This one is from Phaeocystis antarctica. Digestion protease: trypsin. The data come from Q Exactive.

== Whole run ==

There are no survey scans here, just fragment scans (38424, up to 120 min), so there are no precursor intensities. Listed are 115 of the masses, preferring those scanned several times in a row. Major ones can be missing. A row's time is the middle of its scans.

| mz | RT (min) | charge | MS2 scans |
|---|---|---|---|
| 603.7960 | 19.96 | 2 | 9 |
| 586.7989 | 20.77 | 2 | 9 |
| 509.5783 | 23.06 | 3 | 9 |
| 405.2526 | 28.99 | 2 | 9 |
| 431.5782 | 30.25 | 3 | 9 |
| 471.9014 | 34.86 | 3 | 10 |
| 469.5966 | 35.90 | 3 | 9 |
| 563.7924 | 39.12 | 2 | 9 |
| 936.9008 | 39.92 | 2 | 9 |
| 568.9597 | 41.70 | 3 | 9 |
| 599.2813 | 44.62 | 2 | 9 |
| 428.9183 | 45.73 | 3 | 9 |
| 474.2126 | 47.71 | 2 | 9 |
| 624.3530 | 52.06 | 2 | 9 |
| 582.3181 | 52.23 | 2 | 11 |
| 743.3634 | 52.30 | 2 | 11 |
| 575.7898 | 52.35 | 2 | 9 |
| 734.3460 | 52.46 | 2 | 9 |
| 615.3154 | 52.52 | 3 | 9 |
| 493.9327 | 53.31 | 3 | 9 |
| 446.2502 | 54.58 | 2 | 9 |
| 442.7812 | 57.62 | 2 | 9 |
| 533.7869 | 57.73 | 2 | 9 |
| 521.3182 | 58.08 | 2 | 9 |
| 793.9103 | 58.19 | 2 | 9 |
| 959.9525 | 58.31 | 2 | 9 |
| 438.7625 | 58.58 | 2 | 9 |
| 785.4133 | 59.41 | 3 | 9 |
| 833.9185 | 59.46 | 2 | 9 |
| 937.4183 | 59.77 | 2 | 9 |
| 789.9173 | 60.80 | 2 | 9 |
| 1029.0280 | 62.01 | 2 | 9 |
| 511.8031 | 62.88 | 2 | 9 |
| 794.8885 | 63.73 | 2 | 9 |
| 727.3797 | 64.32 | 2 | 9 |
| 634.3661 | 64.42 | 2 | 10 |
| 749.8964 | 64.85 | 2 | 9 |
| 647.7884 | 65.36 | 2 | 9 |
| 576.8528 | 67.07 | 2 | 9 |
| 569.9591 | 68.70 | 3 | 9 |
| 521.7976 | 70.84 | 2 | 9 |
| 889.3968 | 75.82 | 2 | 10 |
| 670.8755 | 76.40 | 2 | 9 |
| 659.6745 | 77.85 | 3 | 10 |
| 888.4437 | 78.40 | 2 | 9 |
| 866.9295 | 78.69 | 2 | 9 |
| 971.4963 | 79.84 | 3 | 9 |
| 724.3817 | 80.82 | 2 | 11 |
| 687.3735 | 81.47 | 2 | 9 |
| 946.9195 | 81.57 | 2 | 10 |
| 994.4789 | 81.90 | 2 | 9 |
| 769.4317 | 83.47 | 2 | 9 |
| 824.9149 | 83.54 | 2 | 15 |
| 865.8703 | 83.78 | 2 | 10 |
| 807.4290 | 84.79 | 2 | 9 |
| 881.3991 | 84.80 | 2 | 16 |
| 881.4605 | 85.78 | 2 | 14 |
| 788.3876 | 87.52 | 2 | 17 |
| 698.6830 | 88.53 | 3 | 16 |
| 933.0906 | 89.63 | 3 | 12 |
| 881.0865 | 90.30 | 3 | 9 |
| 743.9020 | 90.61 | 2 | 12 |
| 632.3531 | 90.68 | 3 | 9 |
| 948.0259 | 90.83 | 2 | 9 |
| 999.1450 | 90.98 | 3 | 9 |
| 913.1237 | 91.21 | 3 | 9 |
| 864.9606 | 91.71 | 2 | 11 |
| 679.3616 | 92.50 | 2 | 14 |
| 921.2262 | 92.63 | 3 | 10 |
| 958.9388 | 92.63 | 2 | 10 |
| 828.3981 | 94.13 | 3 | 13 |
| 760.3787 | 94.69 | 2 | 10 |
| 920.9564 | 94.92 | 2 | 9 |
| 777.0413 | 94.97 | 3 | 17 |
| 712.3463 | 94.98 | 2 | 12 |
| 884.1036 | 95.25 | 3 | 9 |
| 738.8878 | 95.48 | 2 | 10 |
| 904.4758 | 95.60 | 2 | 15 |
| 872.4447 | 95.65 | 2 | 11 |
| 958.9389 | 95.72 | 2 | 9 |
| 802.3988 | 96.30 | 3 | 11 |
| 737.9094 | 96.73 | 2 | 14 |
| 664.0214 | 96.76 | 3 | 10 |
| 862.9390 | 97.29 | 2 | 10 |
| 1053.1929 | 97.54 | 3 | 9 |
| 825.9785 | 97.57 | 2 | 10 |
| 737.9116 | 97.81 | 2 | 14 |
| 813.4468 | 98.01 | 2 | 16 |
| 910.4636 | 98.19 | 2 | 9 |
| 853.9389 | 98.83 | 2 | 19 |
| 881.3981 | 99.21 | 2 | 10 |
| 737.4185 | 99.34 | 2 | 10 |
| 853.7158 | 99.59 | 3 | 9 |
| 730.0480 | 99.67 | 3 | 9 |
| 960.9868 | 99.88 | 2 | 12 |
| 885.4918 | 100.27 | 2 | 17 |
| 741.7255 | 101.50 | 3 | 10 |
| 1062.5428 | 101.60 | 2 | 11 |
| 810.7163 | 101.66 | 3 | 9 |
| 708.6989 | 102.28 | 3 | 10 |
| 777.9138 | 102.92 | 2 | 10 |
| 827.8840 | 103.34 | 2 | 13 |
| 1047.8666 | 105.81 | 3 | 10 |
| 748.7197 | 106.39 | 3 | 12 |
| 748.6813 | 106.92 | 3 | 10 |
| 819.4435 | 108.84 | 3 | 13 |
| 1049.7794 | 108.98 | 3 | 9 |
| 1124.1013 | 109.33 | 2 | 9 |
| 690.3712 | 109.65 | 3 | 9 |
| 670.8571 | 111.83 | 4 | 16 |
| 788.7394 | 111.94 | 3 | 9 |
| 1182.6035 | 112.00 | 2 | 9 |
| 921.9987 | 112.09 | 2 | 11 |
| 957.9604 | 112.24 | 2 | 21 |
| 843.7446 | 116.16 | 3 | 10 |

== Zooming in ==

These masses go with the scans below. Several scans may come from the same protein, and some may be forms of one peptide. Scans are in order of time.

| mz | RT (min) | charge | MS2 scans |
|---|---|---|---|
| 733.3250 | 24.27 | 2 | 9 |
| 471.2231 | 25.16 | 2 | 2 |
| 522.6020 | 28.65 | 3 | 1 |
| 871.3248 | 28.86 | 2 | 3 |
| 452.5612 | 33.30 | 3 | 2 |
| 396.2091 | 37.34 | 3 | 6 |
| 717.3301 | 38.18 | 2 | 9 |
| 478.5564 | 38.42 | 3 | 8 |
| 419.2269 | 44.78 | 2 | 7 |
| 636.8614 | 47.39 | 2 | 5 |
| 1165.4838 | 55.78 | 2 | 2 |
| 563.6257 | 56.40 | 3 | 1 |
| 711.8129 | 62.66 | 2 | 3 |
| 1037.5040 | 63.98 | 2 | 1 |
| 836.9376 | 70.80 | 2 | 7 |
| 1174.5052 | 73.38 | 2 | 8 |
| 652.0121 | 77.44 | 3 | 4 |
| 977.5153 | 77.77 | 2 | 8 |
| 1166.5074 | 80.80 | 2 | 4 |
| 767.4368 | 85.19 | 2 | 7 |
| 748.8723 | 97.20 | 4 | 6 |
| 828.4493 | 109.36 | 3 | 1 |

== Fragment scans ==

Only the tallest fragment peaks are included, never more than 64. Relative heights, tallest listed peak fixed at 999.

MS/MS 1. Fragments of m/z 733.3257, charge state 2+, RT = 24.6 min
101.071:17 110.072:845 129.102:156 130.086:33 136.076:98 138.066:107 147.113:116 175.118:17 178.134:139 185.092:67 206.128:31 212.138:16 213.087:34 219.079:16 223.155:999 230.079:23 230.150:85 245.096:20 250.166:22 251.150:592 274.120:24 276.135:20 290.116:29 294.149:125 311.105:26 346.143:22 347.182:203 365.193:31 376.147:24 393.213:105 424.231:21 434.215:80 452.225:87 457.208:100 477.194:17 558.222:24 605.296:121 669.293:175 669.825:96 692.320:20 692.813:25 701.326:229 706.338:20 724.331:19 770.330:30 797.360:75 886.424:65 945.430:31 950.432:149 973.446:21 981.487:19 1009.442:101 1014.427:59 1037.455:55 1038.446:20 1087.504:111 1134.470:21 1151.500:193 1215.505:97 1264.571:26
Candidate: HINSPM(ox)TPDYM(ox)K
Match probability: 99%
Fragment ions:
y1 147.11
y2 294.15
y3 457.21
y5 669.29
y6 770.33
y8 1014.43
y10 1215.51
b2 251.15
b3 365.19
b4 452.23
b7 797.36
b9 1009.44
y1-H2O 129.10
y1-NH3 130.09
y2-CH4SO 230.15
y2-H2O 276.14
y3-CH4SO 393.21
y5-CH4SO 605.30
y6-CH4SO 706.34
y8-CH4SO 950.43
y9-CH4SO 1037.46
y10-CH4SO 1151.50
b3-H2O 347.18
b4-H2O 434.22
a2 223.16
a4 424.23
prec-CH4SO++ 701.33
int(SP) 185.09
int(PD) 213.09
int(PM(ox)) 245.10
int(YM(ox)) 311.11
int(PM(ox)T) 346.14
int(TPDY) 477.19
int(PM(ox)TPD) 558.22
immonium H 110.07
immonium Y 136.08

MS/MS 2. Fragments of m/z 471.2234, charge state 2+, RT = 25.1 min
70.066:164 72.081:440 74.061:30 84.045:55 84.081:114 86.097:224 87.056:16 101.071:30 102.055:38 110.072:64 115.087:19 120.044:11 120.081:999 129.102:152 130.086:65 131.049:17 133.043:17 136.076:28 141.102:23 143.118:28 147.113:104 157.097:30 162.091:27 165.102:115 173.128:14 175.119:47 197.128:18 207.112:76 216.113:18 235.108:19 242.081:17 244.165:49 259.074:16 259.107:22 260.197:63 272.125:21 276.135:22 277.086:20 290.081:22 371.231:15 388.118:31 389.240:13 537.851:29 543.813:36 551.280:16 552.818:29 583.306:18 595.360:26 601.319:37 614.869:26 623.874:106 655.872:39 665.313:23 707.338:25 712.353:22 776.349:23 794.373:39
Candidate: FSGTC(cam)EIK
Match probability: 99%
Fragment ions:
y1 147.11
y2 260.20
y3 389.24
y6 707.34
y7 794.37
b2 235.11
y1-H2O 129.10
y1-NH3 130.09
y3-H2O 371.23
a2 207.11
int(C(cam)E) 290.08
immonium T 74.06
immonium E-H2O 84.05
immonium K-NH3 84.08
immonium L/I 86.10
immonium E 102.06
immonium F 120.08
immonium C(cam) 133.04

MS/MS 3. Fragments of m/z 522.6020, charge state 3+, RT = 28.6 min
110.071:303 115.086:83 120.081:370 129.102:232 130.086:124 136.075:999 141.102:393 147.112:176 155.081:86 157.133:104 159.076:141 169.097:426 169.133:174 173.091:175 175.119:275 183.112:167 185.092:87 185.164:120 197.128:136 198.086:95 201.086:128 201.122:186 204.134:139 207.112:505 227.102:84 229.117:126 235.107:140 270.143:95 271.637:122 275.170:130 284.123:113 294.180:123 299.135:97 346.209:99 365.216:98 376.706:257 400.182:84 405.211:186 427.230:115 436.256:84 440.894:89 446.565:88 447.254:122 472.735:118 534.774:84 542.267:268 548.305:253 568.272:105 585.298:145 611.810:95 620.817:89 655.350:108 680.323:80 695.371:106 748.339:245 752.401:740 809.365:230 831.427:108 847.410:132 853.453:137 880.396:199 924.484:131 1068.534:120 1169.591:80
Candidate: LDPATGSATPLHTER
Match probability: 99%
Fragment ions:
y1 175.12
y3 405.21
y4 542.27
y4++ 271.64
y5 655.35
y6 752.40
y6++ 376.71
y7 853.45
y7++ 427.23
y8 924.48
y10 1068.53
y10++ 534.77
y11 1169.59
y11++ 585.30
y12++ 620.82
y13+++ 446.57
b2 229.12
y12-H2O++ 611.81
a2 201.12
int(PAT) 270.14
int(DPA) 284.12
immonium H 110.07
Likely also present: YAEEDAAFK/2 at m/z 522.24, with y1 147.11, b2 235.11, y2 294.18, y3 365.22, y4 436.26, y6 680.32, y7 809.37

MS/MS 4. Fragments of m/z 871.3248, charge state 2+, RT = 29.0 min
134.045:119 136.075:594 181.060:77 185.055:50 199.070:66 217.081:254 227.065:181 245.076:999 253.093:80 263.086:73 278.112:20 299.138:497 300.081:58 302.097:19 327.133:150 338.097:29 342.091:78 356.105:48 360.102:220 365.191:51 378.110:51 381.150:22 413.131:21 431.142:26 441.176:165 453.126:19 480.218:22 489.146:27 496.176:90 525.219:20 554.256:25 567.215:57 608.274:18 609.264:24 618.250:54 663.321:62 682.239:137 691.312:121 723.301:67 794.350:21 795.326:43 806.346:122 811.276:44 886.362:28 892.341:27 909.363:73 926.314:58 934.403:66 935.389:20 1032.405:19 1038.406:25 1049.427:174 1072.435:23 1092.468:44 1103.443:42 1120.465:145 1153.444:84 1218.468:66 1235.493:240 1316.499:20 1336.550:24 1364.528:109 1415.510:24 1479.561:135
Candidate: YYNIHDQDADEDED
Match probability: 99%
Fragment ions:
y1 134.05
y2 263.09
y3 378.11
y12 1415.51
b2 327.13
b3 441.18
b4 554.26
b5 691.31
b6 806.35
b7 934.40
b8 1049.43
b8++ 525.22
b9 1120.47
b10 1235.49
b10++ 618.25
b11 1364.53
b12 1479.56
y2-H2O 245.08
y3-H2O 360.10
y4-H2O 489.15
b8-NH3 1032.41
b9-NH3 1103.44
b10-NH3 1218.47
a2 299.14
a5 663.32
a9 1092.47
int(HD) 253.09
int(YN) 278.11
int(DAD) 302.10
int(NIH) 365.19
int(HDQ) 381.15
int(DADE) 431.14
int(NIHD) 480.22
int(HDQD) 496.18
immonium Y 136.08

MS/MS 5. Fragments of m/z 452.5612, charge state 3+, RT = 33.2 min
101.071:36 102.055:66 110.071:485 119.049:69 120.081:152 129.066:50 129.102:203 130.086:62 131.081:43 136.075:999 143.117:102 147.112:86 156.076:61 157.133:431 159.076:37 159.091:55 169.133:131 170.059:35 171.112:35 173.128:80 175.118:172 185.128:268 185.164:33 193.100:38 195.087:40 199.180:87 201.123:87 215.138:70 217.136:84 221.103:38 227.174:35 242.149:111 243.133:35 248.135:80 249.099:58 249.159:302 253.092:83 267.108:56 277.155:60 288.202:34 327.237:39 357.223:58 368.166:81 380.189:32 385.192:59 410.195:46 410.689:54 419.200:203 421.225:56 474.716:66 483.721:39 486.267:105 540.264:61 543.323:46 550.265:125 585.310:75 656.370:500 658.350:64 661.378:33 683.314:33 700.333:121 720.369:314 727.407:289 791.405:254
Candidate: YLLEHDTVH(ox)GR
Match probability: 50%
Fragment ions:
y1 175.12
y3 385.19
y3++ 193.10
y5 585.31
y6 700.33
y7++ 419.20
y8++ 483.72
y9++ 540.26
b2 277.16
y3-NH3 368.17
y6-NH3 683.31
y7-H2O++ 410.20
y7-NH3++ 410.69
y8-H2O++ 474.72
a2 249.16
int(LEH) 380.19
immonium E 102.06
immonium H 110.07
immonium Y 136.08

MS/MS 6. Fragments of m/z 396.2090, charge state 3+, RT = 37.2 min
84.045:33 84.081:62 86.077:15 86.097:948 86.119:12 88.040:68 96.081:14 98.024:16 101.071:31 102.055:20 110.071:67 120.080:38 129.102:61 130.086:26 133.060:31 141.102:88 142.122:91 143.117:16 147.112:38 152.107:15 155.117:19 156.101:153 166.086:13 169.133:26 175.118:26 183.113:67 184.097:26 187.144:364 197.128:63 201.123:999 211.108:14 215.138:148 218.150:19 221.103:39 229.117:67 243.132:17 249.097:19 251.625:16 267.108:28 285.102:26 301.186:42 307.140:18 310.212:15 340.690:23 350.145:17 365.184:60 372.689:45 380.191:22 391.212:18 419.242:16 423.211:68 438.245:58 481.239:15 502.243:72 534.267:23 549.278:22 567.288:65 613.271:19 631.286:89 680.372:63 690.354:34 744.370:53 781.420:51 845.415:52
Candidate: no peptide assigned

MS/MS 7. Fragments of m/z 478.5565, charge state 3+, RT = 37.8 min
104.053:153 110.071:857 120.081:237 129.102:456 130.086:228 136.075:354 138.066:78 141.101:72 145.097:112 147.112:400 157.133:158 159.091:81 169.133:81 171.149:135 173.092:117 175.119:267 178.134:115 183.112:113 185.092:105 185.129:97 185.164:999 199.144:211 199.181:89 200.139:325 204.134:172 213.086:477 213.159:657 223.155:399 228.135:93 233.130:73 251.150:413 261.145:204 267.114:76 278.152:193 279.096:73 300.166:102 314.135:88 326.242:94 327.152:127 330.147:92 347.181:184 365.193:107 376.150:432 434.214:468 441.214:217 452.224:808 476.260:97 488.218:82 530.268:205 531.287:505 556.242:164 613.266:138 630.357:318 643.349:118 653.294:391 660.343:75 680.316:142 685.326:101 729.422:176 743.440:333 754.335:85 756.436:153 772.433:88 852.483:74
Against scan 1, this peptide measures about 31.99 Da lighter. Shared peaks include scan 1's b2, b3, b4 and y1.
Candidate: HINSPMTPDYMK
Match probability: 99%
Fragment ions:
y1 147.11
y2 278.15
y3 441.21
y4 556.24
y5 653.29
y5++ 327.15
y6 754.34
b2 251.15
b3 365.19
b4 452.22
b6 680.32
y1-H2O 129.10
y1-NH3 130.09
b3-H2O 347.18
b4-H2O 434.21
b9-H2O++ 488.22
a2 223.16
int(TPD) 314.14
int(PMT) 330.15
int(PDY) 376.15
immonium M 104.05
immonium H 110.07
immonium Y 136.08

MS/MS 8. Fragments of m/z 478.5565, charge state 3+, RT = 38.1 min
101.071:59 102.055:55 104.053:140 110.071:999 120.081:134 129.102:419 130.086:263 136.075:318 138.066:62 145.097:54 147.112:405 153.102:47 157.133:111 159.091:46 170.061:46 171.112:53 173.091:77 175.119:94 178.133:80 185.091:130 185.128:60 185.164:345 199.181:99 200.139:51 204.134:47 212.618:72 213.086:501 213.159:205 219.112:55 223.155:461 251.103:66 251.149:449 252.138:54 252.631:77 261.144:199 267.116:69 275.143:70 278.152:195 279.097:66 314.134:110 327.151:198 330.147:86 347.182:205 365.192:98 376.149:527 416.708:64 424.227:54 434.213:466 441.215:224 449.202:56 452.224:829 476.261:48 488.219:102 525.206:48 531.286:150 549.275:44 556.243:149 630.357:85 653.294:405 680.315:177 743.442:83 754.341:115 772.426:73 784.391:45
Same precursor as scan 7 and at about the same time. The peaks in common include that scan's b6, y1, y2, y3, y4, y5, y5++ and y6.
Candidate: HINSPMTPDYMK
Match probability: 99%
Fragment ions:
y1 147.11
y2 278.15
y3 441.22
y4 556.24
y5 653.29
y5++ 327.15
y6 754.34
b2 251.15
b3 365.19
b4 452.22
b5 549.28
b5++ 275.14
b6 680.32
y1-H2O 129.10
y1-NH3 130.09
b3-H2O 347.18
b4-H2O 434.21
b9-H2O++ 488.22
a2 223.16
a4 424.23
int(SP) 185.09
int(PD) 213.09
int(DY-CO) 251.10
int(DY) 279.10
int(TPD) 314.13
int(PMT) 330.15
int(PDY) 376.15
immonium M 104.05
immonium H 110.07
immonium Y 136.08

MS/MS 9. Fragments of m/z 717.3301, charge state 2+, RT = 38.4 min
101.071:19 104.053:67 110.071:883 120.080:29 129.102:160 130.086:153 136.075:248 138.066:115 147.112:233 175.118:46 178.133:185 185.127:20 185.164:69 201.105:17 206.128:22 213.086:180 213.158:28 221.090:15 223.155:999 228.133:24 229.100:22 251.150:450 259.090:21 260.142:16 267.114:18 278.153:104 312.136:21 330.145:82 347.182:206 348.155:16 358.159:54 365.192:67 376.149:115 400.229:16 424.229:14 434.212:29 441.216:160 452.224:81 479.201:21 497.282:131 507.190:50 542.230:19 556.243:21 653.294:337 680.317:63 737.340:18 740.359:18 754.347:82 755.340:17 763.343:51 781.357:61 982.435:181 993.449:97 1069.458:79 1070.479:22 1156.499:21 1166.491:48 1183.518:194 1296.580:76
Same neutral mass as scan 7, at another charge. Recurring here: scan 7's b4, b6, y1, y2, y3, y4, y5 and y6.
Candidate: HINSPMTPDYMK
Match probability: 99%
Fragment ions:
y1 147.11
y2 278.15
y3 441.22
y4 556.24
y5 653.29
y6 754.35
y8 982.44
y9 1069.46
y10 1183.52
y11 1296.58
b2 251.15
b3 365.19
b4 452.22
b6 680.32
b7 781.36
b9 993.45
b10 1156.50
y1-H2O 129.10
y1-NH3 130.09
y2-H2O 260.14
y10-NH3 1166.49
b3-H2O 347.18
b4-H2O 434.21
a2 223.16
a4 424.23
int(PM-CO) 201.11
int(PD) 213.09
int(IN) 228.13
int(PM) 229.10
int(PMT-H2O) 312.14
int(PMT) 330.15
int(PDY) 376.15
int(PDYM) 507.19
int(PMTPD) 542.23
immonium M 104.05
immonium H 110.07
immonium Y 136.08

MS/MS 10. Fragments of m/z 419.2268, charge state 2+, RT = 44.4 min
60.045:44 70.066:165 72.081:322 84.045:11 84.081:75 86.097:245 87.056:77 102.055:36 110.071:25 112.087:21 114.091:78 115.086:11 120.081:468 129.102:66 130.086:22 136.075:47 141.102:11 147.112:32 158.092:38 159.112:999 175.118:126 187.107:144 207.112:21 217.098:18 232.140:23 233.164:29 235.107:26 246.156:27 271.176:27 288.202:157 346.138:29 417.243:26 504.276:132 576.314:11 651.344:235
Candidate: no reliable match

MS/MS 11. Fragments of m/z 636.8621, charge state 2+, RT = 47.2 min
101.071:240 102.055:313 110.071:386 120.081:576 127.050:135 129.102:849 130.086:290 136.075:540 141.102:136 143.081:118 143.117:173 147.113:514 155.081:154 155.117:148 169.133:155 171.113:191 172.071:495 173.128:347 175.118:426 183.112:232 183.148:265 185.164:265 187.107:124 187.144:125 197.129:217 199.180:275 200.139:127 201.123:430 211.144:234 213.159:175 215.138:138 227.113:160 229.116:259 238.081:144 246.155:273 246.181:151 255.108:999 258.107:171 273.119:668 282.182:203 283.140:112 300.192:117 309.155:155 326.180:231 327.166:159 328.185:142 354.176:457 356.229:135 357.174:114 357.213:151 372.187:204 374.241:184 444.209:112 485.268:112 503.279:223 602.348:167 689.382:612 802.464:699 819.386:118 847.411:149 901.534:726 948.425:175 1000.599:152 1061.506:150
Candidate: GNTVVISVEQVK
Match probability: 99%
Fragment ions:
y1 147.11
y2 246.18
y3 374.24
y4 503.28
y5 602.35
y6 689.38
y7 802.46
y8 901.53
y9 1000.60
b2 172.07
b3 273.12
b4 372.19
y1-H2O 129.10
y1-NH3 130.09
y3-H2O 356.23
y3-NH3 357.21
y4-H2O 485.27
b3-H2O 255.11
b4-H2O 354.18
int(TVV-H2O) 282.18
int(TVV) 300.19
int(VEQ) 357.17
int(SVEQ) 444.21
immonium Q 101.07
immonium E 102.06

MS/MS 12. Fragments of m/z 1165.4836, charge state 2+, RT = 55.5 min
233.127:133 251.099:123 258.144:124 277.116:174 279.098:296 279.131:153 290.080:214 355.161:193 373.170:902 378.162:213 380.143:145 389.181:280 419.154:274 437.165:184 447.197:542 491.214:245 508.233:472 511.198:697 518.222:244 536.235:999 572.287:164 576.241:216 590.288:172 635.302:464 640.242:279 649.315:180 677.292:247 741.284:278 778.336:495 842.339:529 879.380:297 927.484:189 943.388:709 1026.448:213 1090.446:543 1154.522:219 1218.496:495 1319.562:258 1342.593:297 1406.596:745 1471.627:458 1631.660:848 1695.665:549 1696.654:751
Candidate: TGVDYVC(cam)ESTGAFTTTEGC(cam)M(ox)K
Match probability: 99%
Fragment ions:
y4 511.20
y5 640.24
y6 741.28
y7 842.34
y8 943.39
y9 1090.45
y11 1218.50
y12 1319.56
y13 1406.60
y15 1695.67
b3 258.14
b4 373.17
b5 536.24
b6 635.30
y2-NH3 277.12
y5-CH4SO 576.24
y6-CH4SO 677.29
y7-CH4SO 778.34
y9-CH4SO 1026.45
y13-CH4SO 1342.59
y14-CH4SO 1471.63
y15-CH4SO 1631.66
b4-H2O 355.16
b5-H2O 518.22
int(DY) 279.10
int(C(cam)E) 290.08
y15 iso1 1696.65

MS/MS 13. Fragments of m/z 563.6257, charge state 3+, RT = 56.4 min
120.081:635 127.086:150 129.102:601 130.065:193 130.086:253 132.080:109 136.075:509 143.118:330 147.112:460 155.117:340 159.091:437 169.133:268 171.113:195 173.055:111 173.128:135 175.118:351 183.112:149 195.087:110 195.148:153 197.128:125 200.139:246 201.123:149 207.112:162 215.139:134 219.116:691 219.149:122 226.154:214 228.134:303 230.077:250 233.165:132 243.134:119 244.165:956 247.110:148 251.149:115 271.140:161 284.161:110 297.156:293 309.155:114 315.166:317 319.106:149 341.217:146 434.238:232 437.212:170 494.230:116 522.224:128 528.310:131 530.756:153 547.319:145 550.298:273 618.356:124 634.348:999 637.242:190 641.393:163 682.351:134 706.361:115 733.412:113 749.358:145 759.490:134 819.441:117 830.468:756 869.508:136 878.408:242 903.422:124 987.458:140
Candidate: GDGLVVNGM(ox)PVSLSATR
Match probability: 99%
Fragment ions:
y1 175.12
y4 434.24
y5 547.32
y6 634.35
y7 733.41
y8 830.47
b2 173.06
b3 230.08

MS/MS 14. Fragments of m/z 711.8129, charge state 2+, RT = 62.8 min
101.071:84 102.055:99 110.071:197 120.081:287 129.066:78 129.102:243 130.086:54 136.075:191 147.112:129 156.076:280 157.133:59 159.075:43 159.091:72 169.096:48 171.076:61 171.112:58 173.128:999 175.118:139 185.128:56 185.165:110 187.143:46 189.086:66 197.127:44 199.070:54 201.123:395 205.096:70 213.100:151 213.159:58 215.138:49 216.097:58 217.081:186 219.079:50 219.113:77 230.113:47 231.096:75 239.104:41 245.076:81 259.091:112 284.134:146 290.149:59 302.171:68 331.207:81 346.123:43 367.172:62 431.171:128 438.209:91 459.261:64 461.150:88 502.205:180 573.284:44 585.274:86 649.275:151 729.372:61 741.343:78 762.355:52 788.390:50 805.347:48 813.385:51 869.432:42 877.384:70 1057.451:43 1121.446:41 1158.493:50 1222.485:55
Candidate: SLTDEDLFAM(ox)AGH
Match probability: 99%
Fragment ions:
y1 156.08
y2 213.10
y3 284.13
y4 431.17
y5 502.21
y6 649.28
y7 762.36
y8 877.38
y10 1121.45
y11 1222.49
b2 201.12
b3 302.17
y4-CH4SO 367.17
y5-CH4SO 438.21
y6-CH4SO 585.27
y8-CH4SO 813.39
y10-CH4SO 1057.45
a2 173.13
int(AG-CO) 101.07
int(AG) 129.07
int(LT-CO) 187.14
int(TD-CO) 189.09
int(LT-H2O) 197.13
int(TD-H2O) 199.07
int(LT) 215.14
int(TD) 217.08
int(AM(ox)) 219.08
int(FA) 219.11
int(DE) 245.08
int(TDE) 346.12
int(TDED) 461.15
immonium E 102.06
immonium H 110.07
immonium F 120.08

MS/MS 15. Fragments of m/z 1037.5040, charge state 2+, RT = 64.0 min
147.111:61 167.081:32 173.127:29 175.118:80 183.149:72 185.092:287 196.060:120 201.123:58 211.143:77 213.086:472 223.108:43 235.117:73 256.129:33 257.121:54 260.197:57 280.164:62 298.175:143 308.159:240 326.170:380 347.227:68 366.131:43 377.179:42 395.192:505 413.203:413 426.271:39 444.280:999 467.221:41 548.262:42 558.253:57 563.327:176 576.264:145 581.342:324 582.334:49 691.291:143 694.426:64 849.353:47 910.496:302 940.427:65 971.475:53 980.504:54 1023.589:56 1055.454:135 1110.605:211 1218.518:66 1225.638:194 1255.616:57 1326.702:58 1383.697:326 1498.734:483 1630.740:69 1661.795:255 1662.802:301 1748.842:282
Candidate: DPLSYDGTDSISEIHPSIK
Match probability: 99%
Fragment ions:
y1 147.11
y2 260.20
y3 347.23
y4 444.28
y5 581.34
y6 694.43
y8 910.50
y9 1023.59
y10 1110.61
y11 1225.64
y12 1326.70
y13 1383.70
y14 1498.73
y15 1661.80
y16 1748.84
b2 213.09
b3 326.17
b4 413.20
b5 576.26
b6 691.29
b8 849.35
b15 1630.74
y4-H2O 426.27
y5-H2O 563.33
y18-NH3++ 971.48
b3-H2O 308.16
b4-H2O 395.19
b5-H2O 558.25
a2 185.09
a3 298.18
int(LS-CO) 173.13
int(PL-CO) 183.15
int(LS) 201.12
int(PL) 211.14
int(HP) 235.12
int(SYD) 366.13
int(SEIH) 467.22
y15 iso1 1662.80

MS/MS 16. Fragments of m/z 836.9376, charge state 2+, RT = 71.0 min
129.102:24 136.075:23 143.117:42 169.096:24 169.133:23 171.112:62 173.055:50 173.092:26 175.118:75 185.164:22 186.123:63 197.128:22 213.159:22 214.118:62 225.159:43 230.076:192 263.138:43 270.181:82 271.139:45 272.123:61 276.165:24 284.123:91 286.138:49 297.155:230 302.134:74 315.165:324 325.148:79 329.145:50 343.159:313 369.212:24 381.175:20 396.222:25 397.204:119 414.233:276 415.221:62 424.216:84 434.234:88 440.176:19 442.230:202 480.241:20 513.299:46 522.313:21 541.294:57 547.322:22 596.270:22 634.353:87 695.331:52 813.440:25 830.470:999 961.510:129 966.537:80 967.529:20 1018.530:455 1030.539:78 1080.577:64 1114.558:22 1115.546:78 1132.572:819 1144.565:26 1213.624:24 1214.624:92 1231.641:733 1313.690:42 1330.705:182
Against scan 13, this peptide measures about 15.99 Da lighter. Shared peaks include scan 13's b2, b3, y1, y4, y5, y6 and y8.
Candidate: GDGLVVNGMPVSLSATR
Match probability: 99%
Fragment ions:
y1 175.12
y2 276.17
y4 434.23
y5 547.32
y6 634.35
y8 830.47
y9 961.51
y10 1018.53
y11 1132.57
y12 1231.64
y13 1330.71
b2 173.06
b3 230.08
b4 343.16
b5 442.23
b6 541.29
y8-NH3 813.44
y11-H2O 1114.56
y11-NH3 1115.55
y12-H2O 1213.62
y12-NH3 1214.62
y13-NH3 1313.69
b4-H2O 325.15
b5-H2O 424.22
b8-NH3 695.33
a4 315.17
a5 414.23
a6 513.30
int(GL-CO) 143.12
int(PV-CO) 169.13
int(GL) 171.11
int(AT) 173.09
int(LV-CO) 185.16
int(VN-CO) 186.12
int(PV) 197.13
int(LV) 213.16
int(VN) 214.12
int(GLV) 270.18
int(VNG) 271.14
int(DGL) 286.14

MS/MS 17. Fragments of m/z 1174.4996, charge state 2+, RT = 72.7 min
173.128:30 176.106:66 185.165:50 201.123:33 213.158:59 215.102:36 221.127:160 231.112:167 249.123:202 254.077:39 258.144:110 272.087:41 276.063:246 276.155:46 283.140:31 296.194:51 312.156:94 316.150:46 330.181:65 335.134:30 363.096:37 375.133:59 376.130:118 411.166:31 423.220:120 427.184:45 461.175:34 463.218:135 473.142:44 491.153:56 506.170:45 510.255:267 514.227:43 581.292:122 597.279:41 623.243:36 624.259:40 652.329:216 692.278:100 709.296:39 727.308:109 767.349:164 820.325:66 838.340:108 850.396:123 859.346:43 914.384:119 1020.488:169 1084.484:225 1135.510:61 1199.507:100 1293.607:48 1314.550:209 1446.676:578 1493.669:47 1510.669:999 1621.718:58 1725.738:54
Candidate: FTVDC(cam)SQPVDDGIM(ox)DAASFEK
Match probability: 99%
Fragment ions:
y2 276.16
y3 423.22
y4 510.26
y5 581.29
y6 652.33
y7 767.35
y8 914.38
y10 1084.48
y11 1199.51
y12 1314.55
y14 1510.67
y16 1725.74
b2 249.12
b4 463.22
b5 623.24
b7 838.34
y2-H2O 258.14
y8-CH4SO 850.40
y14-CH4SO 1446.68
y15-NH3 1621.72
b2-H2O 231.11
b3-H2O 330.18
b6-H2O 692.28
b7-H2O 820.33
a2 221.13
int(TV-CO) 173.13
int(TV) 201.12
int(VD) 215.10
int(DC(cam)) 276.06
int(PVD) 312.16
int(TVD) 316.15
int(DC(cam)S) 363.10
int(VDC(cam)) 375.13
int(C(cam)SQ) 376.13
int(PVDD) 427.18
int(DC(cam)SQ) 491.15

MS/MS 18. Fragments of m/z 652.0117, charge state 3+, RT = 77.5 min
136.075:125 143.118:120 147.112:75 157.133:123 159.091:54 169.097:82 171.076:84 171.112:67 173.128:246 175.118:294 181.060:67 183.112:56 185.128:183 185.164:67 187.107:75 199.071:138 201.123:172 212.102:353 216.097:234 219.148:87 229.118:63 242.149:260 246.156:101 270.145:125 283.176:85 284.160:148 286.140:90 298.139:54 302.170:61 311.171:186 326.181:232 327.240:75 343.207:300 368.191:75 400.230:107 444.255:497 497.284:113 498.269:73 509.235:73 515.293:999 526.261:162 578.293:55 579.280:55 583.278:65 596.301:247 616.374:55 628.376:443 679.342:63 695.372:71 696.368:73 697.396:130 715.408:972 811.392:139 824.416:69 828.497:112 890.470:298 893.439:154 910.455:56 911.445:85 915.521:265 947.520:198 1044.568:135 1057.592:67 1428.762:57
Candidate: TNPNVGLDVESLSLATPAR
Match probability: 99%
Fragment ions:
y1 175.12
y2 246.16
y3 343.21
y4 444.26
y5 515.29
y6 628.38
y7 715.41
y8 828.50
y9 915.52
y10 1044.57
y14 1428.76
b2 216.10
b5 526.26
b6 583.28
b7 696.37
b8 811.39
b9 910.46
y3-NH3 326.18
y5-H2O 497.28
y5-NH3 498.27
y7-H2O 697.40
b2-NH3 199.07
b5-NH3 509.24
b7-NH3 679.34
b9-NH3 893.44
int(GL-CO) 143.12
int(LA-CO) 157.13
int(PA) 169.10
int(GL) 171.11
int(SL-CO) 173.13
int(SL-H2O) 183.11
int(LA) 185.13
int(SL) 201.12
int(NP) 212.10
int(LD) 229.12
int(ATP) 270.15
int(GLD) 286.14
int(PNV) 311.17
int(PNVG) 368.19
int(PNVGLD) 596.30

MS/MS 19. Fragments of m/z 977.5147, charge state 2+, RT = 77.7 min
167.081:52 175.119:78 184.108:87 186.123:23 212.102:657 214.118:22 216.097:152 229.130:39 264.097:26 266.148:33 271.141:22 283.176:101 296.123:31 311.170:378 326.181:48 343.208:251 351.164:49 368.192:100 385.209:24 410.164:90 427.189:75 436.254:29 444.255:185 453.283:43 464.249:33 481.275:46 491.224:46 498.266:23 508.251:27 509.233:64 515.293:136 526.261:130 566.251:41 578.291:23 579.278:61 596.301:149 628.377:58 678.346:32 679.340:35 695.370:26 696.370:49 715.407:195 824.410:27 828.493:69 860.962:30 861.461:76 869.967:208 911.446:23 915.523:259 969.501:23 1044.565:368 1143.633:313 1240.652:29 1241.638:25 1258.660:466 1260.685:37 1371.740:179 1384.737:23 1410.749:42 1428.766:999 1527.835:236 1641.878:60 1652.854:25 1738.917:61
Same neutral mass as scan 18, in a different charge state and at about the same time. Recurring here: scan 18's y4, y5, y6, y7, y8, y9, y10 and y14.
Candidate: TNPNVGLDVESLSLATPAR
Match probability: 99%
Fragment ions:
y1 175.12
y3 343.21
y4 444.26
y5 515.29
y6 628.38
y7 715.41
y8 828.49
y9 915.52
y10 1044.57
y11 1143.63
y12 1258.66
y13 1371.74
y14 1428.77
y15 1527.84
y16 1641.88
y17 1738.92
y17++ 869.97
b2 216.10
b4 427.19
b5 526.26
b7 696.37
y2-NH3 229.13
y3-NH3 326.18
y5-NH3 498.27
y12-H2O 1240.65
y12-NH3 1241.64
y14-H2O 1410.75
y17-H2O++ 860.96
y17-NH3++ 861.46
b3-NH3 296.12
b4-NH3 410.16
b5-H2O 508.25
b5-NH3 509.23
b6-NH3 566.25
b7-NH3 679.34
int(NP-CO) 184.11
int(NV-CO) 186.12
int(NP) 212.10
int(NV) 214.12
int(NVG) 271.14
int(PNV) 311.17
int(PNVG) 368.19
int(VGLD) 385.21
int(PNVGL) 481.28
int(PNVGLD) 596.30

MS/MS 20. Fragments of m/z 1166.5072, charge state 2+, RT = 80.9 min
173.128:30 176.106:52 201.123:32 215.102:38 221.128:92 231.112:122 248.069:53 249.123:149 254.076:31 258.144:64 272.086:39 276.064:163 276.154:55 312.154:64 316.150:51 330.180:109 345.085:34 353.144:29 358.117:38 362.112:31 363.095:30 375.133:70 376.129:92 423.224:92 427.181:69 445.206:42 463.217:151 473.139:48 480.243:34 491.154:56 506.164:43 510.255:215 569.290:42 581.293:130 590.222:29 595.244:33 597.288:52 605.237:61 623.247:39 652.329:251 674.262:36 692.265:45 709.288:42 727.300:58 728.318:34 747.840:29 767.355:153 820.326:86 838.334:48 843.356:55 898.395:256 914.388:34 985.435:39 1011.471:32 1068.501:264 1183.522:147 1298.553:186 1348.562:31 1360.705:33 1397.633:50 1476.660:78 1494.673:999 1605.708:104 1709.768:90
Compared with scan 17, the neutral mass is about 15.98 Da lighter. The peaks in common include that scan's b5, b7, y2, y3, y4, y5, y6 and y7. Shifted by that mass: that scan's y8 to 898.40, y10 to 1068.50, y11 to 1183.52, y12 to 1298.55, y14 to 1494.67.
Candidate: FTVDC(cam)SQPVDDGIMDAASFEK
Match probability: 99%
Fragment ions:
y2 276.15
y3 423.22
y4 510.26
y5 581.29
y6 652.33
y7 767.36
y8 898.40
y9 1011.47
y10 1068.50
y11 1183.52
y12 1298.55
y13 1397.63
y14 1494.67
y14++ 747.84
y16 1709.77
b2 249.12
b4 463.22
b5 623.25
b7 838.33
y2-H2O 258.14
y14-H2O 1476.66
y15-NH3 1605.71
b2-H2O 231.11
b3-H2O 330.18
b4-H2O 445.21
b5-H2O 605.24
b6-H2O 692.27
b7-H2O 820.33
a2 221.13
int(TV-CO) 173.13
int(TV) 201.12
int(VD) 215.10
int(C(cam)S) 248.07
int(DC(cam)) 276.06
int(PVD) 312.15
int(TVD) 316.15
int(DC(cam)S-H2O) 345.09
int(C(cam)SQ-H2O) 358.12
int(DC(cam)S) 363.10
int(VDC(cam)) 375.13
int(C(cam)SQ) 376.13
int(PVDD) 427.18
int(DC(cam)SQ) 491.15
int(PVDDGI) 597.29

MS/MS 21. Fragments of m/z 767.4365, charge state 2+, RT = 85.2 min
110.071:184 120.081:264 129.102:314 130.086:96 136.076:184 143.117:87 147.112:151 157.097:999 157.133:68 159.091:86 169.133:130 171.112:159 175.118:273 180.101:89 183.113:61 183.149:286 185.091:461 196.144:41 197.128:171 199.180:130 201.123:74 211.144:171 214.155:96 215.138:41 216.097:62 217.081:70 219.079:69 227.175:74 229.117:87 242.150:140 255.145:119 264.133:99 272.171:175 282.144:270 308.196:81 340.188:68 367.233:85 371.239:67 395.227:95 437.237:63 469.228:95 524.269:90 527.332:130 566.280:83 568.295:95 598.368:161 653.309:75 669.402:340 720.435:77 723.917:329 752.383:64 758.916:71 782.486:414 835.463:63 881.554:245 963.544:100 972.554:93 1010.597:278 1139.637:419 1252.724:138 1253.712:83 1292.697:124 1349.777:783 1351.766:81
Candidate: SPPIEEVIAAGVVPR
Match probability: 99%
Fragment ions:
y1 175.12
y2 272.17
y3 371.24
y5 527.33
y6 598.37
y7 669.40
y8 782.49
y9 881.55
y10 1010.60
y11 1139.64
y12 1252.72
y13 1349.78
y14++ 723.92
b2 185.09
b3 282.14
b4 395.23
b5 524.27
b6 653.31
b7 752.38
y2-NH3 255.15
b3-H2O 264.13
a2 157.10
a4 367.23
prec-NH3++ 758.92
int(VP-CO) 169.13
int(PI-CO) 183.15
int(VP) 197.13
int(EV-CO) 201.12
int(PI) 211.14
int(EV) 229.12
int(PPI) 308.20
int(PIE) 340.19
int(PPIE) 437.24
int(PIEE) 469.23
int(PPIEE) 566.28
int(PIEEV) 568.30

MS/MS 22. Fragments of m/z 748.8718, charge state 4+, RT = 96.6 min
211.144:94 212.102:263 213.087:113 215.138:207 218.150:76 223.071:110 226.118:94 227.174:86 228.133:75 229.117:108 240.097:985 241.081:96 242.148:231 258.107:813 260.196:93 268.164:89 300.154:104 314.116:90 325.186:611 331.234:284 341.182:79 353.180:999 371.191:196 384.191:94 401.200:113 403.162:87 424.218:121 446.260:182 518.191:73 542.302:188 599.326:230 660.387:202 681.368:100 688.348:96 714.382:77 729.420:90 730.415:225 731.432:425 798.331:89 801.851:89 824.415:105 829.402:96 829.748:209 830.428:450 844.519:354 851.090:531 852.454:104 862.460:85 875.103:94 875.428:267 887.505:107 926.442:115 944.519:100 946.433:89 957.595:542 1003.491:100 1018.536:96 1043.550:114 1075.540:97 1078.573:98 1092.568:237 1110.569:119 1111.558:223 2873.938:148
Candidate: unassigned

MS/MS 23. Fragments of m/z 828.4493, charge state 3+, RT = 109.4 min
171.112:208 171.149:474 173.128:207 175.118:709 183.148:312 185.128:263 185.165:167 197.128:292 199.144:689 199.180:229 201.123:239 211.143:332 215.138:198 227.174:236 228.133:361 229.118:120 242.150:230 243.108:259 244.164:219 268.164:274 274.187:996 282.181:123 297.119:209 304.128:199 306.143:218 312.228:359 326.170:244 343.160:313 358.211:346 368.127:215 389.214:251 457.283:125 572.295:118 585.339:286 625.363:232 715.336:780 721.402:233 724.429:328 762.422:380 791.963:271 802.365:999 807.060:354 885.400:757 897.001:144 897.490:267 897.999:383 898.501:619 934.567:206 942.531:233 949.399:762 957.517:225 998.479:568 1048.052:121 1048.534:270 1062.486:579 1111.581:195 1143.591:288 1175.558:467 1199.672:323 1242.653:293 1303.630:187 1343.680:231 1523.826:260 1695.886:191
Candidate: VVIANGAVPIFVQLLM(ox)SPNDDVR
Match probability: 99%
Fragment ions:
y1 175.12
y2 274.19
y3 389.21
y6 715.34
y7 802.37
y8 949.40
y9 1062.49
y10 1175.56
y11 1303.63
b2 199.14
b3 312.23
b7 625.36
b8 724.43
b10 934.57
y8-CH4SO 885.40
a2 171.15
int(GAV) 228.13
int(ANG) 243.11
int(AVP) 268.16
int(PIF) 358.21
int(VPIF) 457.28
int(PIFVQ) 585.34

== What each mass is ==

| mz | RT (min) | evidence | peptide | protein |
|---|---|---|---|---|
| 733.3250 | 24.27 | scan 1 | HINSPM(ox)TPDYM(ox)K | Glyceraldehyde-3-phosphate dehydrogenase (A0A7S0EMD8) |
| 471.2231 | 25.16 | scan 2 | FSGTC(cam)EIK | Glyceraldehyde-3-phosphate dehydrogenase (A0A7S0EMD8) |
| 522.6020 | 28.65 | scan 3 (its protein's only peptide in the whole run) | LDPATGSATPLHTER | Dipeptidylpeptidase IV N-terminal domain-containing protein (A0A7S0I2I0) (rests on one peptide) |
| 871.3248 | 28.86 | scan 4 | YYNIHDQDADEDED | Large ribosomal subunit protein eL22 (A0A7S0E0Z6) |
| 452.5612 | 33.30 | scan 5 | YLLEHDTVH(ox)GR (uncertain) | Glyceraldehyde-3-phosphate dehydrogenase (A0A7S0EMD8), if the peptide is right |
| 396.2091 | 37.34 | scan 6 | unlabelled | - |
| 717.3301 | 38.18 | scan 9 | HINSPMTPDYMK | Glyceraldehyde-3-phosphate dehydrogenase (A0A7S0EMD8) |
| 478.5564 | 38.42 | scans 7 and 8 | HINSPMTPDYMK | Glyceraldehyde-3-phosphate dehydrogenase (A0A7S0EMD8) |
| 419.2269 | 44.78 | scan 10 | unlabelled | - |
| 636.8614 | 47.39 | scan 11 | GNTVVISVEQVK | psbV |
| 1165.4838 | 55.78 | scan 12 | TGVDYVC(cam)ESTGAFTTTEGC(cam)M(ox)K | Glyceraldehyde-3-phosphate dehydrogenase (A0A7S0EMD8) |
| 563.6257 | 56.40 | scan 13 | GDGLVVNGM(ox)PVSLSATR | Glyceraldehyde-3-phosphate dehydrogenase (A0A7S0EMD8) |
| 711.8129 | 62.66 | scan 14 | SLTDEDLFAM(ox)AGH | psbV |
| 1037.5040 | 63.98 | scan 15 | DPLSYDGTDSISEIHPSIK | psbV |
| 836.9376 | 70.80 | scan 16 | GDGLVVNGMPVSLSATR | Glyceraldehyde-3-phosphate dehydrogenase (A0A7S0EMD8) |
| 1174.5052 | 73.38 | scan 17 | FTVDC(cam)SQPVDDGIM(ox)DAASFEK | Large ribosomal subunit protein eL22 (A0A7S0E0Z6) |
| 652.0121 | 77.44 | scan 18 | TNPNVGLDVESLSLATPAR | psbV |
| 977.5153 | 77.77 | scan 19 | TNPNVGLDVESLSLATPAR | psbV |
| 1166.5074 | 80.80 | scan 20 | FTVDC(cam)SQPVDDGIMDAASFEK | Large ribosomal subunit protein eL22 (A0A7S0E0Z6) |
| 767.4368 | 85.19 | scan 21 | SPPIEEVIAAGVVPR | IBB domain-containing protein (A0A7S0HUQ3) |
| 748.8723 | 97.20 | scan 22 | unlabelled | - |
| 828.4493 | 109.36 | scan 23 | VVIANGAVPIFVQLLM(ox)SPNDDVR | IBB domain-containing protein (A0A7S0HUQ3) |

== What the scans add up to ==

- Scans 1, 2, 7, 8, 9, 12, 13 and 16: 4 peptides of Glyceraldehyde-3-phosphate dehydrogenase (PANT1444_LOCUS10262, A0A7S0EMD8). These scans cover residues 54-65, 77-101 and 111-131 of its 360 residues. Scan 5 may belong here too.
- Scans 4, 17 and 20: 2 peptides of Large ribosomal subunit protein eL22 (PANT1444_LOCUS1430, A0A7S0E0Z6). These scans cover residues 18-38 and 110-123 of its 123 residues.
- Scans 11, 14, 15, 18 and 19: 4 peptides of Photosystem II cytochrome c550 (psbV, G9FI61). These scans cover residues 42-53, 74-92, 104-122 and 132-144 of its 163 residues.
- Scans 21 and 23: 2 peptides of IBB domain-containing protein (PANT1444_LOCUS16721, A0A7S0HUQ3). These scans cover residues 109-123 and 157-179 of its 526 residues.